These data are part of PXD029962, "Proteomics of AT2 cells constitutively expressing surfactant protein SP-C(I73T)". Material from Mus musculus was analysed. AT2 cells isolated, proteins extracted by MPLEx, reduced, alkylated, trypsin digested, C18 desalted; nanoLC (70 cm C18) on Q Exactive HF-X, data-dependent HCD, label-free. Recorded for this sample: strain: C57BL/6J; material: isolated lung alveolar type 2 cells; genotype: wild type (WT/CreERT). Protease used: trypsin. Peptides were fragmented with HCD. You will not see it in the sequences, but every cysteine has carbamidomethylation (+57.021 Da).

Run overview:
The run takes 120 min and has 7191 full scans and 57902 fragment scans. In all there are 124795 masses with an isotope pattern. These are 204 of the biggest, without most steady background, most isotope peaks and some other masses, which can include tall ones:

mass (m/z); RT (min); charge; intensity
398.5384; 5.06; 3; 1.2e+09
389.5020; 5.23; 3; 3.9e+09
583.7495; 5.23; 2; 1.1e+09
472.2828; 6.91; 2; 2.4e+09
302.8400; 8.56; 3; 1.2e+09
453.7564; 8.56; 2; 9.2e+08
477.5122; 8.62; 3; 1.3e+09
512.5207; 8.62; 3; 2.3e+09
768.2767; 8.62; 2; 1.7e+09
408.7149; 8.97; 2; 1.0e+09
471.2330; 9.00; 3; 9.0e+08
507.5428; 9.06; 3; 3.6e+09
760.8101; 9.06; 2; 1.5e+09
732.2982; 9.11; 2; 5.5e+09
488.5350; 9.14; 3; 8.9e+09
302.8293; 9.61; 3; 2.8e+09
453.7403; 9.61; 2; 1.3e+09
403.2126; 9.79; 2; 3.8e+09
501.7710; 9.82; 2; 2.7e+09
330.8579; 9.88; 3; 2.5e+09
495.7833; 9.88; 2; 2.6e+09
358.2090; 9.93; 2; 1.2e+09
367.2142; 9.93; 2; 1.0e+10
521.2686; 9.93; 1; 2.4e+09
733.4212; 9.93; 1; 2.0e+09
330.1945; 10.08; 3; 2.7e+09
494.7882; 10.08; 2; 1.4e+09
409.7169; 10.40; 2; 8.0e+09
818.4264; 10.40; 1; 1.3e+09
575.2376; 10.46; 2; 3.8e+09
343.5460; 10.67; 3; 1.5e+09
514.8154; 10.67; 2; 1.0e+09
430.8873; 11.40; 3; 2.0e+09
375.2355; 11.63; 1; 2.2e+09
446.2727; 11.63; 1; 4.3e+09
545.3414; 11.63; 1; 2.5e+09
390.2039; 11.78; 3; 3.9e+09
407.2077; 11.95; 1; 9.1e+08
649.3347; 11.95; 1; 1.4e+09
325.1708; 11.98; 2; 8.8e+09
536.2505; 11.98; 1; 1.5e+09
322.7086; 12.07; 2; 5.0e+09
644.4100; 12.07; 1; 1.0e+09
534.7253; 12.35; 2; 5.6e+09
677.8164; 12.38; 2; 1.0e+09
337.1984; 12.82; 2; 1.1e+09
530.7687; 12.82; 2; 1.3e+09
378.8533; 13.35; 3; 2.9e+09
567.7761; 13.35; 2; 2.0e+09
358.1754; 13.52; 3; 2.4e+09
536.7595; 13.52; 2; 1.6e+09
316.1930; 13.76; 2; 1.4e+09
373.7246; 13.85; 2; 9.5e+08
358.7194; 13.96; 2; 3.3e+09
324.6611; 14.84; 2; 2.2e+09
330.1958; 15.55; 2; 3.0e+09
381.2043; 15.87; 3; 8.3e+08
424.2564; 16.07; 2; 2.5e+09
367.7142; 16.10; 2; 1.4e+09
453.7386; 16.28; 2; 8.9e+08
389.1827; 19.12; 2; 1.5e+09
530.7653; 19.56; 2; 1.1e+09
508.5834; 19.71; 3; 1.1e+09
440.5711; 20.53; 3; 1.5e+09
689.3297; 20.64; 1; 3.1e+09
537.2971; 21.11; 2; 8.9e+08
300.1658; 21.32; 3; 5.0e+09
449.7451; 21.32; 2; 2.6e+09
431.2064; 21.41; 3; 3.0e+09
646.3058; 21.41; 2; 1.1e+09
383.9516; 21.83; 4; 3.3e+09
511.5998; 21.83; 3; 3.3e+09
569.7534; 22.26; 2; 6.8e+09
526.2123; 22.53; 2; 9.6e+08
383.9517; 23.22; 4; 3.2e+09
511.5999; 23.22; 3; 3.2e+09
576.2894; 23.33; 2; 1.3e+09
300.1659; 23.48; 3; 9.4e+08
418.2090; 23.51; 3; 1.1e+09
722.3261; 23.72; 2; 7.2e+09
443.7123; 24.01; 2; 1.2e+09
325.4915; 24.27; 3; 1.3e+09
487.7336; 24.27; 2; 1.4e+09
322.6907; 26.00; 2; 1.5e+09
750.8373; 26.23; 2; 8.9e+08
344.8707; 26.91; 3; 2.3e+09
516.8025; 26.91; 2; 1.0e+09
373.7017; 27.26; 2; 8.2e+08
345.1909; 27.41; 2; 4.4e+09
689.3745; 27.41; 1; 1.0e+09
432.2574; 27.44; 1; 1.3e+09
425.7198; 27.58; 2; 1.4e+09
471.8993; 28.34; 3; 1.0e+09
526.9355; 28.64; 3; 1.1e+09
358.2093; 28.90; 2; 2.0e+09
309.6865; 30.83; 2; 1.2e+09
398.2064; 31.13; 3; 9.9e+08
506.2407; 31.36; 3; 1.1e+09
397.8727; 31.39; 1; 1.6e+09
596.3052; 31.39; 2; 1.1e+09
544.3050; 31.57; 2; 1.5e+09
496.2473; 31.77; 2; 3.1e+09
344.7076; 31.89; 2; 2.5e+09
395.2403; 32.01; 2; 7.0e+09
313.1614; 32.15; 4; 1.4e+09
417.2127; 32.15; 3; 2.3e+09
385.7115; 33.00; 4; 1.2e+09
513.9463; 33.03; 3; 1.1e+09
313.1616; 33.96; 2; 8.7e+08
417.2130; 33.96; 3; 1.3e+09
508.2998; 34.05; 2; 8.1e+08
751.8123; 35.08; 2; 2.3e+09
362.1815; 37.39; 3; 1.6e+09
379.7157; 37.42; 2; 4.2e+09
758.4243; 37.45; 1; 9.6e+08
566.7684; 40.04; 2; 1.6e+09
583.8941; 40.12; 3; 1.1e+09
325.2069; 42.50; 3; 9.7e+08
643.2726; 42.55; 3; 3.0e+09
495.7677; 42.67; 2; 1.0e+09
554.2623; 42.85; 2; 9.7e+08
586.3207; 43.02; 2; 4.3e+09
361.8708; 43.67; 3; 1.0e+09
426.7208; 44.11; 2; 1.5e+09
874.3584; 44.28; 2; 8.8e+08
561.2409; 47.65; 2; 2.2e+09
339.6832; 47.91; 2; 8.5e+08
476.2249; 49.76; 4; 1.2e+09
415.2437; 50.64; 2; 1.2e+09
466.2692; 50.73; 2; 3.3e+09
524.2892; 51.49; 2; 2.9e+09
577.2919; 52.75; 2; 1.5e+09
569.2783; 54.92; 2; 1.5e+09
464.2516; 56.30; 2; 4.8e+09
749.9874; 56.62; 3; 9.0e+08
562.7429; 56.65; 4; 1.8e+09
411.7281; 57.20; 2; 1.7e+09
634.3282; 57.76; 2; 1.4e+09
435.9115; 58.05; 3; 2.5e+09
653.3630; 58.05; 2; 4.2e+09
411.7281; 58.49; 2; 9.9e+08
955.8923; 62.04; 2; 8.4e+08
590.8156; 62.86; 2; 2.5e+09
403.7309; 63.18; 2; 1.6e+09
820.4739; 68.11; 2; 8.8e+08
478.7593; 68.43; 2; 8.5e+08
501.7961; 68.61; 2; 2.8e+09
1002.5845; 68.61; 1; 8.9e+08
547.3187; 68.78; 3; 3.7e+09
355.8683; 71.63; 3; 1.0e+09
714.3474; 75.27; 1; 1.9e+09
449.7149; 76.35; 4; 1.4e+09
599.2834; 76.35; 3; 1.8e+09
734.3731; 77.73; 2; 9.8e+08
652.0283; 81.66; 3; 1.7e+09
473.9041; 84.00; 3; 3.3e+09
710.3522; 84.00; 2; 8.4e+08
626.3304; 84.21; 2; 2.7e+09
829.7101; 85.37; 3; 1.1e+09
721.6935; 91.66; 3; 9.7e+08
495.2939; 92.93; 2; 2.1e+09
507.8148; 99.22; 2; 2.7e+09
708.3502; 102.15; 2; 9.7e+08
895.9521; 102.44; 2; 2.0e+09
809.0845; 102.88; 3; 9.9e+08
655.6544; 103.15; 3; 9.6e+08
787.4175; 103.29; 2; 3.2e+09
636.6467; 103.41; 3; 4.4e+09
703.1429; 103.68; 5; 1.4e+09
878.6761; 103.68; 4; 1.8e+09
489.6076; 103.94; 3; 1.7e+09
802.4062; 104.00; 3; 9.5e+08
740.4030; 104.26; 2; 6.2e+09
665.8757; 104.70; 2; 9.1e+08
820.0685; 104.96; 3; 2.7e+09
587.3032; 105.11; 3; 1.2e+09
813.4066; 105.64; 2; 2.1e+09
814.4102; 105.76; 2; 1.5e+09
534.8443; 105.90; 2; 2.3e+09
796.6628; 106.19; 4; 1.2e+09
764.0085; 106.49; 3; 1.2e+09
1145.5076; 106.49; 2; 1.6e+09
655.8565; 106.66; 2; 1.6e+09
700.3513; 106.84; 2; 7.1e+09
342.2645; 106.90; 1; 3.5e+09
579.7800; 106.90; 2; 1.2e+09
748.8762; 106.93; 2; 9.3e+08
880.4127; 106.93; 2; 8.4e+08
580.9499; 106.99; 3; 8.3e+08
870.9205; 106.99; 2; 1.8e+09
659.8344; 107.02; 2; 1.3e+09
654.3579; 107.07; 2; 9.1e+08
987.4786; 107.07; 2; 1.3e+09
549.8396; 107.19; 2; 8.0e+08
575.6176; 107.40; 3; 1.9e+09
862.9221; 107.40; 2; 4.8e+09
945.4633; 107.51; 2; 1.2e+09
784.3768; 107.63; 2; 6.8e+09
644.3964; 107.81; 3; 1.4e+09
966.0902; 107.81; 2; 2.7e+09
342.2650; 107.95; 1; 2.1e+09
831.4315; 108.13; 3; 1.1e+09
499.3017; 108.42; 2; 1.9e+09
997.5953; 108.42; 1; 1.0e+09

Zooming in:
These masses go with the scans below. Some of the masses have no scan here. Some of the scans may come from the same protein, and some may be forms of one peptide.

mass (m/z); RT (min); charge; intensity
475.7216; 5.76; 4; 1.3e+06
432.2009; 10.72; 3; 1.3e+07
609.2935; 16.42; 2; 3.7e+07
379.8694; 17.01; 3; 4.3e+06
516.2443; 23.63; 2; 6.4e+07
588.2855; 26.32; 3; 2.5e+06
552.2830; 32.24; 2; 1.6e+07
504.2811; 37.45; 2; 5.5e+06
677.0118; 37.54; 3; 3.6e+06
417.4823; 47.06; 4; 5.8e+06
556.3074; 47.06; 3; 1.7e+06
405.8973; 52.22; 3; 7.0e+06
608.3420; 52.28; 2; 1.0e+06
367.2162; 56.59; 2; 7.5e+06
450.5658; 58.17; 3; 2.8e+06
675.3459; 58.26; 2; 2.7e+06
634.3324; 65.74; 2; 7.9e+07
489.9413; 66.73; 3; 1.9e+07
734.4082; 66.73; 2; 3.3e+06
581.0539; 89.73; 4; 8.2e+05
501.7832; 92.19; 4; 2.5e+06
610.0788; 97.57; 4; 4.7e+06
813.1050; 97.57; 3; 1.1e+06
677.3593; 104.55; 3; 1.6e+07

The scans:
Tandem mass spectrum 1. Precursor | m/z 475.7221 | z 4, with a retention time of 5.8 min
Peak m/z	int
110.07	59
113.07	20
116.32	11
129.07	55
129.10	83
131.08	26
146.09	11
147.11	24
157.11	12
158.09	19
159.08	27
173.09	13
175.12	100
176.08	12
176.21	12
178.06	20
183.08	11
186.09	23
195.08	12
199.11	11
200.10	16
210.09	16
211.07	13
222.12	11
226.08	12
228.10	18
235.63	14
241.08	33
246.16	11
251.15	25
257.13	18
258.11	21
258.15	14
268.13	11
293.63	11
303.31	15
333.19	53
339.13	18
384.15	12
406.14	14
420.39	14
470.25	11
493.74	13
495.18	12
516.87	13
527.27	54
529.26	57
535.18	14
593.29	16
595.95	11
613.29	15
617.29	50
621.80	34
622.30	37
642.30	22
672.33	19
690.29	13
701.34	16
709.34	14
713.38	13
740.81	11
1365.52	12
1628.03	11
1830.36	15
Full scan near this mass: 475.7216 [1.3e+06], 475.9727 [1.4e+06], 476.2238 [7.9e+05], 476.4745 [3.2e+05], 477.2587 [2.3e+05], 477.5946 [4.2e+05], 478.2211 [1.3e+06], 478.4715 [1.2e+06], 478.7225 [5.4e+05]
Peak identities:
  175.12 y1+
  246.16 y2+
  333.19 y3+
  470.25 y4+
  235.63 y4++
  527.27 y5+
  642.30 y6+
  493.74 y9++
  529.26 y10++
  593.29 y11++
  621.80 y12++
  672.33 y13++
  129.07 b2+
  257.13 b3+
  157.11 y1-H2O+
  158.09 y1-NH3+
  613.29 y12-NH3++
  131.08 int. GT-CO
  159.08 int. GT
  173.09 int. AT
  186.09 int. GQ
  200.10 int. AQ
  258.11 int. QE
  110.07 imm H
  622.30 y12++ isotope
Rank 1: GAQENGTGQATSRN[Deamidated]GHSAR
Est. probability: 98%
From: Hematopoietic progenitor cell antigen CD34 (Cd34, Q64314)

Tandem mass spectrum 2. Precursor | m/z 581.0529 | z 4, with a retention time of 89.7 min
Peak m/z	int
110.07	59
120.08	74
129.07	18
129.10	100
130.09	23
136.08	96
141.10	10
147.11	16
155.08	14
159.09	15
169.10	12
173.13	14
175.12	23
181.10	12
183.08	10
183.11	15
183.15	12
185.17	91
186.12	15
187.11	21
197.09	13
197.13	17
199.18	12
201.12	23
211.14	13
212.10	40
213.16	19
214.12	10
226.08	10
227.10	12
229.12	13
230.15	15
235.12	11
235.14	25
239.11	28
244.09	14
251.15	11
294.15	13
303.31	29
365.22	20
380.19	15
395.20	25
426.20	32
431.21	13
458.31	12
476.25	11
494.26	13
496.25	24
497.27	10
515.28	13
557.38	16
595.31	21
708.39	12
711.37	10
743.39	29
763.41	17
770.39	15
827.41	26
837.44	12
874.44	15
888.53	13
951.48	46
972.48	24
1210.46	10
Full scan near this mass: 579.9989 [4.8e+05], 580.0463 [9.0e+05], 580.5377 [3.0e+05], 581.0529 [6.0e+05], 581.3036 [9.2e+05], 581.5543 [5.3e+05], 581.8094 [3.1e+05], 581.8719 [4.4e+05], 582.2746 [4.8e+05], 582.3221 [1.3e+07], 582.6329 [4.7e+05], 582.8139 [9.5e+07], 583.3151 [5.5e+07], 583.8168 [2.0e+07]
Peak identities:
  147.11 y1+
  294.15 y2+
  431.21 y3+
  770.39 y6+
  827.41 y7+
  515.28 b5+
  743.39 b7+
  129.10 y1-H2O+
  130.09 y1-NH3+
  230.15 y2-CH4SO+
  763.41 y7-CH4SO+
  497.27 b5-H2O+
  110.07 imm H
Rank 1: SAKLDIDVPNVDVQGPELHM[Oxidation]K
Est. probability: 90%
From: AHNAK nucleoprotein (Ahnak, E9Q616)

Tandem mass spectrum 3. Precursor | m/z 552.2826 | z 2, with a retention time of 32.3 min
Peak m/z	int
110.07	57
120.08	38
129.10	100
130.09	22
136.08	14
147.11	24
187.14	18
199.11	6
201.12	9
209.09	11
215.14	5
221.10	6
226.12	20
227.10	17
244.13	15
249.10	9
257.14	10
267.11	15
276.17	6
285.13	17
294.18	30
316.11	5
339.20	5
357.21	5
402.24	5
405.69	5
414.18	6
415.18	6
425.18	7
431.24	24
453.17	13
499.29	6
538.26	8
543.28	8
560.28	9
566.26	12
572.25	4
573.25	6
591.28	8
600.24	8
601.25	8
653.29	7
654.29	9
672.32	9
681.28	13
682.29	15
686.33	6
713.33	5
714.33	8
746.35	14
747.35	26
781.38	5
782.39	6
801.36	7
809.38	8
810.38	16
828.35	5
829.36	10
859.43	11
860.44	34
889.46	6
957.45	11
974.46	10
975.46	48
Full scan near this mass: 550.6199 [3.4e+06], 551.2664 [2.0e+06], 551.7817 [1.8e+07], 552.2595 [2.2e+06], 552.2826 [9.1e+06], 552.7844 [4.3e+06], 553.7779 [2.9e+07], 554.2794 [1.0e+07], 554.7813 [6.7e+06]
Peak identities: none
Rank 1: not identified

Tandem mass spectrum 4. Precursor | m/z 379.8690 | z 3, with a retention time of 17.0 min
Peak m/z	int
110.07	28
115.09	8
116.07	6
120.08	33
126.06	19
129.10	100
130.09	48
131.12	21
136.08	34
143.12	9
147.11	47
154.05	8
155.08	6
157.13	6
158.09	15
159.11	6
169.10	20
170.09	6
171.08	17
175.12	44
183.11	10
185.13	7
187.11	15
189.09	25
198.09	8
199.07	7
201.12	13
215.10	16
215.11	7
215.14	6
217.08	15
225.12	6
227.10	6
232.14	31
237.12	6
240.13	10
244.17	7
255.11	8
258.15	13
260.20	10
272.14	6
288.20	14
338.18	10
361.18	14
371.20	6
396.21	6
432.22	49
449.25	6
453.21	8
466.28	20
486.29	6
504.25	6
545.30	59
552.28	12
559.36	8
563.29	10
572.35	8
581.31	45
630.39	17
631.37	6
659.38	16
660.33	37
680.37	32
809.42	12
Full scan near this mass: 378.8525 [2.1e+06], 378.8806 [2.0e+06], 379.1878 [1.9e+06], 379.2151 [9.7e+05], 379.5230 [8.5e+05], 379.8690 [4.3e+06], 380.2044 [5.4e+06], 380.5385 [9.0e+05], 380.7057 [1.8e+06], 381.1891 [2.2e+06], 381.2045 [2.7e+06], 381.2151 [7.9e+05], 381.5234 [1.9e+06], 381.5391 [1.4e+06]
Peak identities:
  147.11 y1+
  466.28 y3+
  581.31 y4+
  680.37 y5+
  809.42 y6+
  129.10 y1-H2O+
  130.09 y1-NH3+
  449.25 y3-NH3+
  563.29 y4-H2O+
  396.21 y6-H2O++
  504.25 y8-NH3++
  225.12 b2-NH3+
  371.20 int. VDR
  136.08 imm Y
Rank 1: LQSEVDRYK
Est. probability: 98%
From: Cytoplasmic dynein 2 heavy chain 1 (Dync2h1, Q45VK7)

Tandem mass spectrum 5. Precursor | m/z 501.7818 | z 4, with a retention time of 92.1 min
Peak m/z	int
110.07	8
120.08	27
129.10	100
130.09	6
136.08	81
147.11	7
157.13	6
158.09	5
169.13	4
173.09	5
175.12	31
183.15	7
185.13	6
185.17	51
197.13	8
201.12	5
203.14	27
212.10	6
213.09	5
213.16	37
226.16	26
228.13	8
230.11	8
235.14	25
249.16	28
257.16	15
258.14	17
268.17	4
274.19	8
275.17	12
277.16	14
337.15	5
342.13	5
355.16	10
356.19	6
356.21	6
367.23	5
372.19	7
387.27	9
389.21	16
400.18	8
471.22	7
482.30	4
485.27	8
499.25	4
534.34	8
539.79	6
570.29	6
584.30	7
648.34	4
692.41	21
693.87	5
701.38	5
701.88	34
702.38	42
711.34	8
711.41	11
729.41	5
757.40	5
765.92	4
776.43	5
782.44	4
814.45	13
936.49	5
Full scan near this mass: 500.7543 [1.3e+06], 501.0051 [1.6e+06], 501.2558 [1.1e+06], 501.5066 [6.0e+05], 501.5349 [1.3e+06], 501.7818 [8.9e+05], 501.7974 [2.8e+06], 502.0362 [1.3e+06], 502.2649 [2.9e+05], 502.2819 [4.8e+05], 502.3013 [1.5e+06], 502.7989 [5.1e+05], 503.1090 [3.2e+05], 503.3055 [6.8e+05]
Peak identities:
  175.12 y1+
  274.19 y2+
  387.27 y3+
  534.34 y4+
  692.41 y6+
  701.88 y12++
  765.92 y13++
  814.45 y14++
  277.16 b2+
  158.09 y1-NH3+
  257.16 y2-NH3+
  249.16 a2+
  711.34 int. PLDRND
  120.08 imm F
  136.08 imm Y
  702.38 y12++ isotope
Rank 1: IYVPKPLDRNDGTFLVR selected as M+1
Est. probability: 90%
From: Protein O-glucosyltransferase 3 (Poglut3, G5E897)

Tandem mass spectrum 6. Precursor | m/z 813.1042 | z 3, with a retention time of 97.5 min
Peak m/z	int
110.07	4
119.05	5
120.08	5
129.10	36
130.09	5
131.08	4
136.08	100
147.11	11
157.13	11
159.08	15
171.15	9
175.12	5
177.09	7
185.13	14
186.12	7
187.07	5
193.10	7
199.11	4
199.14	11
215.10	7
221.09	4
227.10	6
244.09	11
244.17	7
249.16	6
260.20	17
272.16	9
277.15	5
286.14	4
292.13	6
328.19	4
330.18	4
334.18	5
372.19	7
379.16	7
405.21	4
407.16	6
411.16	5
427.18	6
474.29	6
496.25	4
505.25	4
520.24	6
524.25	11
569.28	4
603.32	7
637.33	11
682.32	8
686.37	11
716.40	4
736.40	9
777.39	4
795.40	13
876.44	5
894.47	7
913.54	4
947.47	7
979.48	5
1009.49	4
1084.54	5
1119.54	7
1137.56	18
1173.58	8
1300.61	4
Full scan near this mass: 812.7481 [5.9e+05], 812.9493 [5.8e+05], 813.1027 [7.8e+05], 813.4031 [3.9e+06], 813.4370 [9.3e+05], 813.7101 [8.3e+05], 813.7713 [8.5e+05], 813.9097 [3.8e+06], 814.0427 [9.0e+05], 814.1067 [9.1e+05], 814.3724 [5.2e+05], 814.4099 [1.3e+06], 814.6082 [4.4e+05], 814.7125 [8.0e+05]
Peak identities:
  147.11 y1+
  260.20 y2+
  474.29 y4+
  686.37 y6+
  913.54 y8+
  186.12 b2+
  372.19 b4+
  129.10 y1-H2O+
  130.09 y1-NH3+
Rank 1: GKADVDASLPEVEGGVKVPDVDIK
Est. probability: 90%
From: AHNAK nucleoprotein (Ahnak, E9Q616)
Looks chimeric with: VVMALGDYMGASCHACIGGTNVR, 3+, precursor 813.71. Ions: y1+ 175.12, b2+ 199.14, b3+ 330.18, y6+ 603.32, y7+ 716.40, y8+ 876.44, y9+ 947.47, y10+ 1084.54

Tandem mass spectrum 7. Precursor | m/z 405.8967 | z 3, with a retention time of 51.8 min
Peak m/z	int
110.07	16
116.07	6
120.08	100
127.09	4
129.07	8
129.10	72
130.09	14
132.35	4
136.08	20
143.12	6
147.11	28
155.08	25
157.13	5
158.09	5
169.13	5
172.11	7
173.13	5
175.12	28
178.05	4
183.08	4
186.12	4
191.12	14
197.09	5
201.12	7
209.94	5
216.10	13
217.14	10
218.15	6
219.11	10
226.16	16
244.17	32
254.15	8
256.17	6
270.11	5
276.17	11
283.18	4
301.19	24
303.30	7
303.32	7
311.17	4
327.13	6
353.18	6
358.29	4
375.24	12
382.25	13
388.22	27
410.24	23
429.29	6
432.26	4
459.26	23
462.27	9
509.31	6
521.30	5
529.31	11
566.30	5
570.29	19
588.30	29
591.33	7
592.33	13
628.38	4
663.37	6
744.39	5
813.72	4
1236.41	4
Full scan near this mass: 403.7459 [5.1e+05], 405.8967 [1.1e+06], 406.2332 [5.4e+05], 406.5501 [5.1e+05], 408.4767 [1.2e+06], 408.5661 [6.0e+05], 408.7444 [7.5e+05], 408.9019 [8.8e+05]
Peak identities:
  147.11 y1+
  244.17 y2+
  301.19 y3+
  388.22 y4+
  459.26 y5+
  588.30 y6+
  744.39 y8+
  276.17 b2+
  375.24 b3+
  529.31 b5+
  628.38 b6+
  129.10 y1-H2O+
  130.09 y1-NH3+
  226.16 y2-H2O+
  283.18 y3-H2O+
  570.29 y6-H2O+
  127.09 int. PG-CO
  155.08 int. PG
  216.10 int. ASG
  254.15 int. VPG
  382.25 int. KVPG
  120.08 imm F
Rank 1: FKVPGVEASGPK
Est. probability: 99%
From: AHNAK nucleoprotein (Ahnak, E9Q616)

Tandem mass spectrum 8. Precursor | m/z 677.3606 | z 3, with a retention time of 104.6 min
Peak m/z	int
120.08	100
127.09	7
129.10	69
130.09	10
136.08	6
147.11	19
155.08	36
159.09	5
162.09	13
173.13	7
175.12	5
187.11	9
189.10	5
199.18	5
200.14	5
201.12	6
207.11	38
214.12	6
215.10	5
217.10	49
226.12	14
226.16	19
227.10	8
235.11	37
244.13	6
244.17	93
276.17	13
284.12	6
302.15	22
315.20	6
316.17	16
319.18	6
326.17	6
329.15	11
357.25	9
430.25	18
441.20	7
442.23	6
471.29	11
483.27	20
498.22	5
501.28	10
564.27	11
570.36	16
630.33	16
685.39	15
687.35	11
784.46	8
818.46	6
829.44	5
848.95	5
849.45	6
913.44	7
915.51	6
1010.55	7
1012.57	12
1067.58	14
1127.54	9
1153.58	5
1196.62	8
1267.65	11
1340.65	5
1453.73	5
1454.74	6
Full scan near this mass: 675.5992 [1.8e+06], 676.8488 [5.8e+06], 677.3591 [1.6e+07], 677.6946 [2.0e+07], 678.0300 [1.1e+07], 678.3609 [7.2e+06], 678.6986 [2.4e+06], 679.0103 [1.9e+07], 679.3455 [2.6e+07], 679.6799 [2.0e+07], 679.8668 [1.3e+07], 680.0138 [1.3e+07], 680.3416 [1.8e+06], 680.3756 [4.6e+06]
Peak identities:
  147.11 y1+
  244.17 y2+
  357.25 y3+
  471.29 y4+
  570.36 y5+
  685.39 y6+
  784.46 y7+
  1010.55 y9+
  1067.58 y10+
  1196.62 y11+
  1267.65 y12+
  848.95 y16++
  235.11 b2+
  129.10 y1-H2O+
  130.09 y1-NH3+
  226.16 y2-H2O+
  217.10 b2-H2O+
  316.17 b3-H2O+
  207.11 a2+
  127.09 int. PG-CO
  155.08 int. PG
  187.11 int. SV
  200.14 int. KA
  214.12 int. VN
  215.10 int. VD
  227.10 int. PE
  276.17 int. FK
  284.12 int. EGP
  302.15 int. PGF
  326.17 int. PEV
  329.15 int. DVN
  430.25 int. PGFK
  441.20 int. PEVD
  442.23 int. DVNL
  501.28 int. PGFKA
  630.33 int. PGFKAE
  120.08 imm F
  849.45 y16++ isotope
Rank 1: FSVPGFKAEGPEVDVNLPK
Est. probability: 99%
From: AHNAK nucleoprotein (Ahnak, E9Q616)

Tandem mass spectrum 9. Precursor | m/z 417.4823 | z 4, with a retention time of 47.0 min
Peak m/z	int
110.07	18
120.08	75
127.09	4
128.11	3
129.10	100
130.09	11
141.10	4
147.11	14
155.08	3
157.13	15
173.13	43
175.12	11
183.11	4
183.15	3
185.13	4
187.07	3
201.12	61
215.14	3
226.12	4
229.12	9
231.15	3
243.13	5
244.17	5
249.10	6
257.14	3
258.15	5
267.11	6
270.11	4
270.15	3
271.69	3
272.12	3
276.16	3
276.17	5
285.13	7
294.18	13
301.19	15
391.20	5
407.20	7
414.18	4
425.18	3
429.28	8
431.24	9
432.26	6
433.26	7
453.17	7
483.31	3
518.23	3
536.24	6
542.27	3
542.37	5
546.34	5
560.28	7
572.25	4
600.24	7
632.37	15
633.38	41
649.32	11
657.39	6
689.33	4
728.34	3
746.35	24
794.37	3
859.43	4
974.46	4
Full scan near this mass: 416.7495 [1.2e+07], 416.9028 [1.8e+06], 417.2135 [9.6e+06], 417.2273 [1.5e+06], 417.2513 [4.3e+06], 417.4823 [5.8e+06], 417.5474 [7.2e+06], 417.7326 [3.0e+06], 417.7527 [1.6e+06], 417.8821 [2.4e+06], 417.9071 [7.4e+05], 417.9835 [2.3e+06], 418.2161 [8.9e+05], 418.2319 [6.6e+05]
Peak identities:
  147.11 y1+
  244.17 y2+
  301.19 y3+
  429.28 y4+
  542.37 y5+
  271.69 y5++
  657.39 y6+
  229.12 b2+
  129.10 y1-H2O+
  130.09 y1-NH3+
  201.12 a2+
  258.15 a3+
  270.11 int. GPD
Rank 1: VEGDLKGPDVDIKGPK
Est. probability: 90%
From: AHNAK nucleoprotein (Ahnak, E9Q616)

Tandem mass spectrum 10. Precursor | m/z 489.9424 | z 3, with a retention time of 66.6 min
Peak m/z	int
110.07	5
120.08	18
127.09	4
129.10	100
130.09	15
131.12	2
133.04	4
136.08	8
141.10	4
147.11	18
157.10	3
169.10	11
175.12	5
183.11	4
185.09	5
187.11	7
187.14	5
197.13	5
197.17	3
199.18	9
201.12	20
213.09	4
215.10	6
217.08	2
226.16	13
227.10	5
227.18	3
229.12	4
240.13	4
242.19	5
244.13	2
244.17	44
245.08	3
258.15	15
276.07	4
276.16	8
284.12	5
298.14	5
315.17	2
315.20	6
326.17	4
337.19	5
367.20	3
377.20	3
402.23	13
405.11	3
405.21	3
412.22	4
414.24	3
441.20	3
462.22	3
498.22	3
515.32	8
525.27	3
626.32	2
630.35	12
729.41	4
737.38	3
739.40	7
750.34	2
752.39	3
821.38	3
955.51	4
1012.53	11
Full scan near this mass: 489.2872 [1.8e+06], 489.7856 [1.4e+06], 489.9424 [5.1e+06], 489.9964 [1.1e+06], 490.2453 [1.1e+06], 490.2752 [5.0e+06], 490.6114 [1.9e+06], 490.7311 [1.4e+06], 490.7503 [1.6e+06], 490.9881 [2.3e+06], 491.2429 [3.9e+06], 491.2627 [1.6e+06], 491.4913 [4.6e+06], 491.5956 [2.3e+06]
Peak identities:
  147.11 y1+
  244.17 y2+
  315.20 y3+
  402.23 y4+
  515.32 y5+
  630.35 y6+
  729.41 y7+
  955.51 y9+
  1012.53 y10+
  215.10 b2+
  739.40 b7+
  129.10 y1-H2O+
  130.09 y1-NH3+
  226.16 y2-H2O+
  187.11 a2+
  284.12 int. GPE
  326.17 int. PEV
  412.22 int. KGPE
  414.24 int. DLKG
  441.20 int. PEVD
Rank 1: VDLKGPEVDISAPK
Est. probability: 99%
From: AHNAK nucleoprotein (Ahnak, E9Q616)

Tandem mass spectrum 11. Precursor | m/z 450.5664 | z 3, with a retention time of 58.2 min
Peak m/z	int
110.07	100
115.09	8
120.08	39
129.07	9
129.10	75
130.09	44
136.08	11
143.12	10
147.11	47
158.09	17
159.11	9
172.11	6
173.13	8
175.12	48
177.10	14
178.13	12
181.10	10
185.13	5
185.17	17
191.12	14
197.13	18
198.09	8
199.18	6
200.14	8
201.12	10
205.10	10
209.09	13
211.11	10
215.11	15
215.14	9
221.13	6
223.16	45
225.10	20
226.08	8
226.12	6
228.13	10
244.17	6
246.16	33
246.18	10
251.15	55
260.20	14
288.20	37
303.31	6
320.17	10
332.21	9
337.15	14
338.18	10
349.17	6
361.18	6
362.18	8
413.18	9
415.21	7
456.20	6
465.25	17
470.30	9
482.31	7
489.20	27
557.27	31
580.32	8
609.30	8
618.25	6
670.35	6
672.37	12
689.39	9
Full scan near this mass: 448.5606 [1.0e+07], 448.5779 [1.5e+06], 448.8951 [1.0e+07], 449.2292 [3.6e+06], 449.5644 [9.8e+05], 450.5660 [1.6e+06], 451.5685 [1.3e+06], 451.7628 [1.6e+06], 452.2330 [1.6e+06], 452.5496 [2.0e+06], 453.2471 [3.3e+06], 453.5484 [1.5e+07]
Peak identities:
  175.12 y1+
  246.16 y2+
  361.18 y3+
  181.10 y3++
  609.30 y5+
  557.27 b5+
  670.35 b6+
  158.09 y1-NH3+
  129.10 a2+
  120.08 imm F
Rank 1: GVREDIATFDAR
Est. probability: 99%
From: Cytoplasmic dynein 2 heavy chain 1 (Dync2h1, Q45VK7)

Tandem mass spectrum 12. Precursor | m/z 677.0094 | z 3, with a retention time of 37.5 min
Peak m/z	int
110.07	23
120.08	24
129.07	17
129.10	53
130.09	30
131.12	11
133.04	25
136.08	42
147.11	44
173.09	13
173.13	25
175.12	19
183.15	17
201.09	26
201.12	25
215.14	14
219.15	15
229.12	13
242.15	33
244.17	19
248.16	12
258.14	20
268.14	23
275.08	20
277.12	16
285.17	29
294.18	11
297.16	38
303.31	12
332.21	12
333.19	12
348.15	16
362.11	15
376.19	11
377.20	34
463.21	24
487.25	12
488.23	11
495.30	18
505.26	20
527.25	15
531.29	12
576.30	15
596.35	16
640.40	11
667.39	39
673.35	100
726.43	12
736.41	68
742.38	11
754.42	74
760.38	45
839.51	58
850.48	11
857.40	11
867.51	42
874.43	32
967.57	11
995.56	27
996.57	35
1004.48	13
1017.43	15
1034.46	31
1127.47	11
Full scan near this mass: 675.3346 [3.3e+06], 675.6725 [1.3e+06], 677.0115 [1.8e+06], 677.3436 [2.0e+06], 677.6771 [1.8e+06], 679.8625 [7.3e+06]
Peak identities:
  147.11 y1+
  377.20 y3+
  505.26 y4+
  576.30 y5+
  673.35 y6+
  760.38 y7+
  874.43 y8+
  1034.46 y9+
  285.17 b2+
  495.30 b4+
  596.35 b5+
  667.39 b6+
  754.42 b7+
  867.51 b8+
  995.56 b9+
  129.10 y1-H2O+
  130.09 y1-NH3+
  258.14 y2-H2O+
  487.25 y4-H2O+
  488.23 y4-NH3+
  742.38 y7-H2O+
  857.40 y8-NH3+
  1017.43 y9-NH3+
  268.14 b2-NH3+
  736.41 b7-H2O+
  850.48 b8-NH3+
  726.43 a7+
  839.51 a8+
  967.57 a9+
  173.09 int. TA
  173.13 int. SL-CO
  201.12 int. SL
  215.14 int. LT
  242.15 int. LQ
  275.08 int. CN
  297.16 int. PAQ
  362.11 int. CNS
  527.25 int. PAQTE
  133.04 imm C(cam)
Rank 1: QRPLTASLQCNSPAQTEK
Est. probability: 99%
From: CGG triplet repeat-binding protein 1 (Cggbp1, Q8BHG9)

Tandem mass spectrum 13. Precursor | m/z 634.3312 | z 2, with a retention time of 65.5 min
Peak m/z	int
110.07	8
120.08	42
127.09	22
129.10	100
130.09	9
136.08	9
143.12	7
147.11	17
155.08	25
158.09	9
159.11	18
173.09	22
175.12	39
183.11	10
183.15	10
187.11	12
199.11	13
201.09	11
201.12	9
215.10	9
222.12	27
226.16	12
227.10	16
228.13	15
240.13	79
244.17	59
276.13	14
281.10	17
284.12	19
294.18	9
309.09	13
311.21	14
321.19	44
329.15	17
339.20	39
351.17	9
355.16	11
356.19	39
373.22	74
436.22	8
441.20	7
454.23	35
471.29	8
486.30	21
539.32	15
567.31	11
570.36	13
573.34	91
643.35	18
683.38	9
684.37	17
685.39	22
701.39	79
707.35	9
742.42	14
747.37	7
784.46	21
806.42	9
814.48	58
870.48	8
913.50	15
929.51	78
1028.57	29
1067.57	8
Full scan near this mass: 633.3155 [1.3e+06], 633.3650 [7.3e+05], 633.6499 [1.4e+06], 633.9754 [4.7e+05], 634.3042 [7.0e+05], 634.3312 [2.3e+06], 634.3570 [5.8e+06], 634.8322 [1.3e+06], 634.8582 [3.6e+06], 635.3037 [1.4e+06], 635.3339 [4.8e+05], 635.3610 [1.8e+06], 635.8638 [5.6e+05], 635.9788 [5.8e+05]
Relative to scan 8, this peptide measures about 762.41 Da lighter. Recurring here: that scan's y1+, y2+, y4+, y5+, y6+, y7+ and y10+.
Peak identities:
  147.11 y1+
  244.17 y2+
  471.29 y4+
  570.36 y5+
  685.39 y6+
  784.46 y7+
  913.50 y8+
  1067.57 y10+
  201.09 b2+
  355.16 b4+
  129.10 y1-H2O+
  130.09 y1-NH3+
  226.16 y2-H2O+
  173.09 a2+
Rank 1: AEGPEVDVNLPK
Est. probability: 90%
From: AHNAK nucleoprotein (Ahnak, E9Q616)

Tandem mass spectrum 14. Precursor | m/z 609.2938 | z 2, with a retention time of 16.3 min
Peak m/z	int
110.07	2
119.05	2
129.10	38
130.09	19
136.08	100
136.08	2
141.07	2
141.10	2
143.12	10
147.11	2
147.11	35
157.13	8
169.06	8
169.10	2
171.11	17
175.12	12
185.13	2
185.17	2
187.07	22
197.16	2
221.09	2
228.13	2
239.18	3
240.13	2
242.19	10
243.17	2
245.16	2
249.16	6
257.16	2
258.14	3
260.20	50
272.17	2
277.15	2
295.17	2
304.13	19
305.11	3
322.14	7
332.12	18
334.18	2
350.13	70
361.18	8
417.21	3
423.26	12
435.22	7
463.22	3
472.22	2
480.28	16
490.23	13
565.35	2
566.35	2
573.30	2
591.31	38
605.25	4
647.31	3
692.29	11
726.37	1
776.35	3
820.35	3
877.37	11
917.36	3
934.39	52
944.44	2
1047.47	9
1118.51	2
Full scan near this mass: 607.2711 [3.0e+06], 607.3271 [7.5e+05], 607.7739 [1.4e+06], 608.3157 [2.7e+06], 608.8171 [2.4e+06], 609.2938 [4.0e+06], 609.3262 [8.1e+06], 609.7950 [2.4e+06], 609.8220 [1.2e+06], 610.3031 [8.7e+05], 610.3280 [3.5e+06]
Peak identities:
  175.12 y1+
  361.18 y3+
  490.23 y4+
  605.25 y5+
  692.29 y6+
  820.35 y7+
  877.37 y8+
  934.39 y9+
  1047.47 y10+
  1118.51 y11+
  171.11 b2+
  472.22 y4-H2O+
  917.36 y9-NH3+
  143.12 a2+
  228.13 int. IGG
Rank 1: VAIGGQSDEGER
Est. probability: 99%
From: Aldehyde dehydrogenase family 3 member B1 (Aldh3b1, Q80VQ0) (or a close relative)

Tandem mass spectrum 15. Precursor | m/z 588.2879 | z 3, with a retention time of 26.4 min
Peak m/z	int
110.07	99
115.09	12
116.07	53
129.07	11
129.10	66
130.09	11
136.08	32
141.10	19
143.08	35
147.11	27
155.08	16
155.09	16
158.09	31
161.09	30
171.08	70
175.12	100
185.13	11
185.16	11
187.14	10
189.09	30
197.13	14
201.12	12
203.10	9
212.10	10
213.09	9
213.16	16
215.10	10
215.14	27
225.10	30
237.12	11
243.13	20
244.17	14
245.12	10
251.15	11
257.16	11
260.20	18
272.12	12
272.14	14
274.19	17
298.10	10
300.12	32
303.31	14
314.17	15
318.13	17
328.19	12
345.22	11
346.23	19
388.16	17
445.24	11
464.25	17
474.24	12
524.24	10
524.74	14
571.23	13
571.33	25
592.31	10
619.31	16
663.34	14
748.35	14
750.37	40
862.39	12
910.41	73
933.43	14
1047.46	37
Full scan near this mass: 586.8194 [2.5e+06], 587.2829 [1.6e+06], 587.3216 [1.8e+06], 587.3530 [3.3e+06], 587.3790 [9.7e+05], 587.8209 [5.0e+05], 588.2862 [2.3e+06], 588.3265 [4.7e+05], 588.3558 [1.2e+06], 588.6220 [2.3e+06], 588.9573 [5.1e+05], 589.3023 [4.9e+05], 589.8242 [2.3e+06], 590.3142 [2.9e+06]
Peak identities:
  175.12 y1+
  464.25 y4+
  592.31 y5+
  663.34 y6+
  750.37 y7+
  910.41 y8+
  1047.46 y9+
  524.24 y9++
  189.09 b2+
  318.13 b3+
  158.09 y1-NH3+
  245.12 y2-NH3+
  171.08 b2-H2O+
  300.12 b3-H2O+
  161.09 a2+
  185.13 int. IA
  187.14 int. TI-CO
  197.13 int. TI-H2O
  203.10 int. TT
  215.14 int. TI
  243.13 int. EI
  251.15 int. IH
  298.10 int. HC
  314.17 int. EIA
  110.07 imm H
Rank 1: STEIATIHCSAQTTSR
Est. probability: 99%
From: Cytoplasmic dynein 2 heavy chain 1 (Dync2h1, Q45VK7)
Looks chimeric with: SHYSNIEANESEEVR, 3+, precursor 588.60. Ions: b2+ 225.10, y2+ 274.19, b3+ 388.16, y5+ 619.31, y6+ 748.35, y7+ 862.39, y8+ 933.43

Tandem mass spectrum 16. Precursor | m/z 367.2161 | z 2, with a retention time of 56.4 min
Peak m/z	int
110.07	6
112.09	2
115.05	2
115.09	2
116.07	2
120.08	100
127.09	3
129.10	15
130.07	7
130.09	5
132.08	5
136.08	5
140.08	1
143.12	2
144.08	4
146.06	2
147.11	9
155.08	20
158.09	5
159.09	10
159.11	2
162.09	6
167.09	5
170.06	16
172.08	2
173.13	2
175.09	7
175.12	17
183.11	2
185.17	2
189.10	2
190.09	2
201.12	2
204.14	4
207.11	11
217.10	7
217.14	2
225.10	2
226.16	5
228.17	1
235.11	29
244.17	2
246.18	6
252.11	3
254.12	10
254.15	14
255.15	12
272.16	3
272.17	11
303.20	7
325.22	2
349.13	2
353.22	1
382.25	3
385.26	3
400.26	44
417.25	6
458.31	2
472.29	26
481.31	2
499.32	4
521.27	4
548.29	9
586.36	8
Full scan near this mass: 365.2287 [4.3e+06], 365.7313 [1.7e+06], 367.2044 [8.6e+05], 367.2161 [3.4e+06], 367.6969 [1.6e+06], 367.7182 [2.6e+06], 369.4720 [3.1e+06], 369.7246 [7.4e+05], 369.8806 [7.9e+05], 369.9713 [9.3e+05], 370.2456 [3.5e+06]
Peak identities:
  147.11 y1+
  246.18 y2+
  303.20 y3+
  400.26 y4+
  499.32 y5+
  586.36 y6+
  235.11 b2+
  129.10 y1-H2O+
  130.09 y1-NH3+
  228.17 y2-H2O+
  382.25 y4-H2O+
  217.10 b2-H2O+
  207.11 a2+
  127.09 int. PG-CO
  155.08 int. PG
  254.15 int. VPG
  353.22 int. VPGV
  120.08 imm F
Rank 1: FSVPGVK
Est. probability: 99%
From: AHNAK nucleoprotein (Ahnak, E9Q616)

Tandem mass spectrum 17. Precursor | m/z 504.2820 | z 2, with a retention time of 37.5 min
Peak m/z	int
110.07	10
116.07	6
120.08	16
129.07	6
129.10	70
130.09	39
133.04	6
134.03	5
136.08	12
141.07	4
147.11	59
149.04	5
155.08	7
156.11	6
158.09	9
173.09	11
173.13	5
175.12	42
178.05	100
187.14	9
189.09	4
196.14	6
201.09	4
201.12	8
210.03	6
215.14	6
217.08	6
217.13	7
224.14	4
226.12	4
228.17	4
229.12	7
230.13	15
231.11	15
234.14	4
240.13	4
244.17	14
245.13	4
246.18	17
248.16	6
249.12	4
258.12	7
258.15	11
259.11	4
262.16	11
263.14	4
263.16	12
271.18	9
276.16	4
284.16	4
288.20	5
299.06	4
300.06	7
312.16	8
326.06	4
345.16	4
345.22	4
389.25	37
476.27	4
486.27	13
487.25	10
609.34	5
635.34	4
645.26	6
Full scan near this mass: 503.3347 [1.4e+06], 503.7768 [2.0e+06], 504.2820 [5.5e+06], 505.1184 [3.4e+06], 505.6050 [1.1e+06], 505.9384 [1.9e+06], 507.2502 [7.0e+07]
Peak identities: none
Rank 1: none found

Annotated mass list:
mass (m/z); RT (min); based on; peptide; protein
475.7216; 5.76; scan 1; GAQENGTGQATSRN[Deamidated]GHSAR; Cd34
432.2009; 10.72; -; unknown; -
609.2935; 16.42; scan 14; VAIGGQSDEGER; Aldh3b1 (or a close relative)
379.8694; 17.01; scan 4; LQSEVDRYK; Dync2h1
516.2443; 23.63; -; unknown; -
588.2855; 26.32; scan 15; STEIATIHCSAQTTSR; Dync2h1
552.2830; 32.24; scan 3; unknown; -
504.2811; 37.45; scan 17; unknown; -
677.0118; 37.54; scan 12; QRPLTASLQCNSPAQTEK; Cggbp1
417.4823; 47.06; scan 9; VEGDLKGPDVDIKGPK; Ahnak
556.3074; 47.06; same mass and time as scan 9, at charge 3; VEGDLKGPDVDIKGPK; Ahnak
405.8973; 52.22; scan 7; FKVPGVEASGPK; Ahnak
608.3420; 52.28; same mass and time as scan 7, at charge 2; FKVPGVEASGPK; Ahnak
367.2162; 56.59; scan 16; FSVPGVK; Ahnak
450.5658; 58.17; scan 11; GVREDIATFDAR; Dync2h1
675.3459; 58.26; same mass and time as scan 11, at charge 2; GVREDIATFDAR; Dync2h1
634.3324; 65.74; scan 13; AEGPEVDVNLPK; Ahnak
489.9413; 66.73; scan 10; VDLKGPEVDISAPK; Ahnak
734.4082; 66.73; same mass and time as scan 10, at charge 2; VDLKGPEVDISAPK; Ahnak
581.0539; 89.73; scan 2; SAKLDIDVPNVDVQGPELHM[Oxidation]K; Ahnak
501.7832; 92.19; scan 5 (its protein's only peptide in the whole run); IYVPKPLDRNDGTFLVR selected as M+1; Poglut3 (rests on one peptide)
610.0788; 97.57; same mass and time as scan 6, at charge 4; GKADVDASLPEVEGGVKVPDVDIK; Ahnak
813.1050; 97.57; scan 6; GKADVDASLPEVEGGVKVPDVDIK; Ahnak
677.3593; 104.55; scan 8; FSVPGFKAEGPEVDVNLPK; Ahnak

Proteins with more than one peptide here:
- Scans 2, 6, 7, 8, 9, 10, 13 and 16: 8 peptides of AHNAK nucleoprotein (Ahnak, E9Q616). These scans cover residues 637-643, 756-774, 855-875, 1460-1483, 2716-2731, 3055-3068 and 4923-4934 of its 5656 residues.
- Scans 4, 11 and 15: 3 peptides of Cytoplasmic dynein 2 heavy chain 1 (Dync2h1, Q45VK7). These scans cover residues 1183-1191, 2310-2325 and 3041-3052 of its 4306 residues.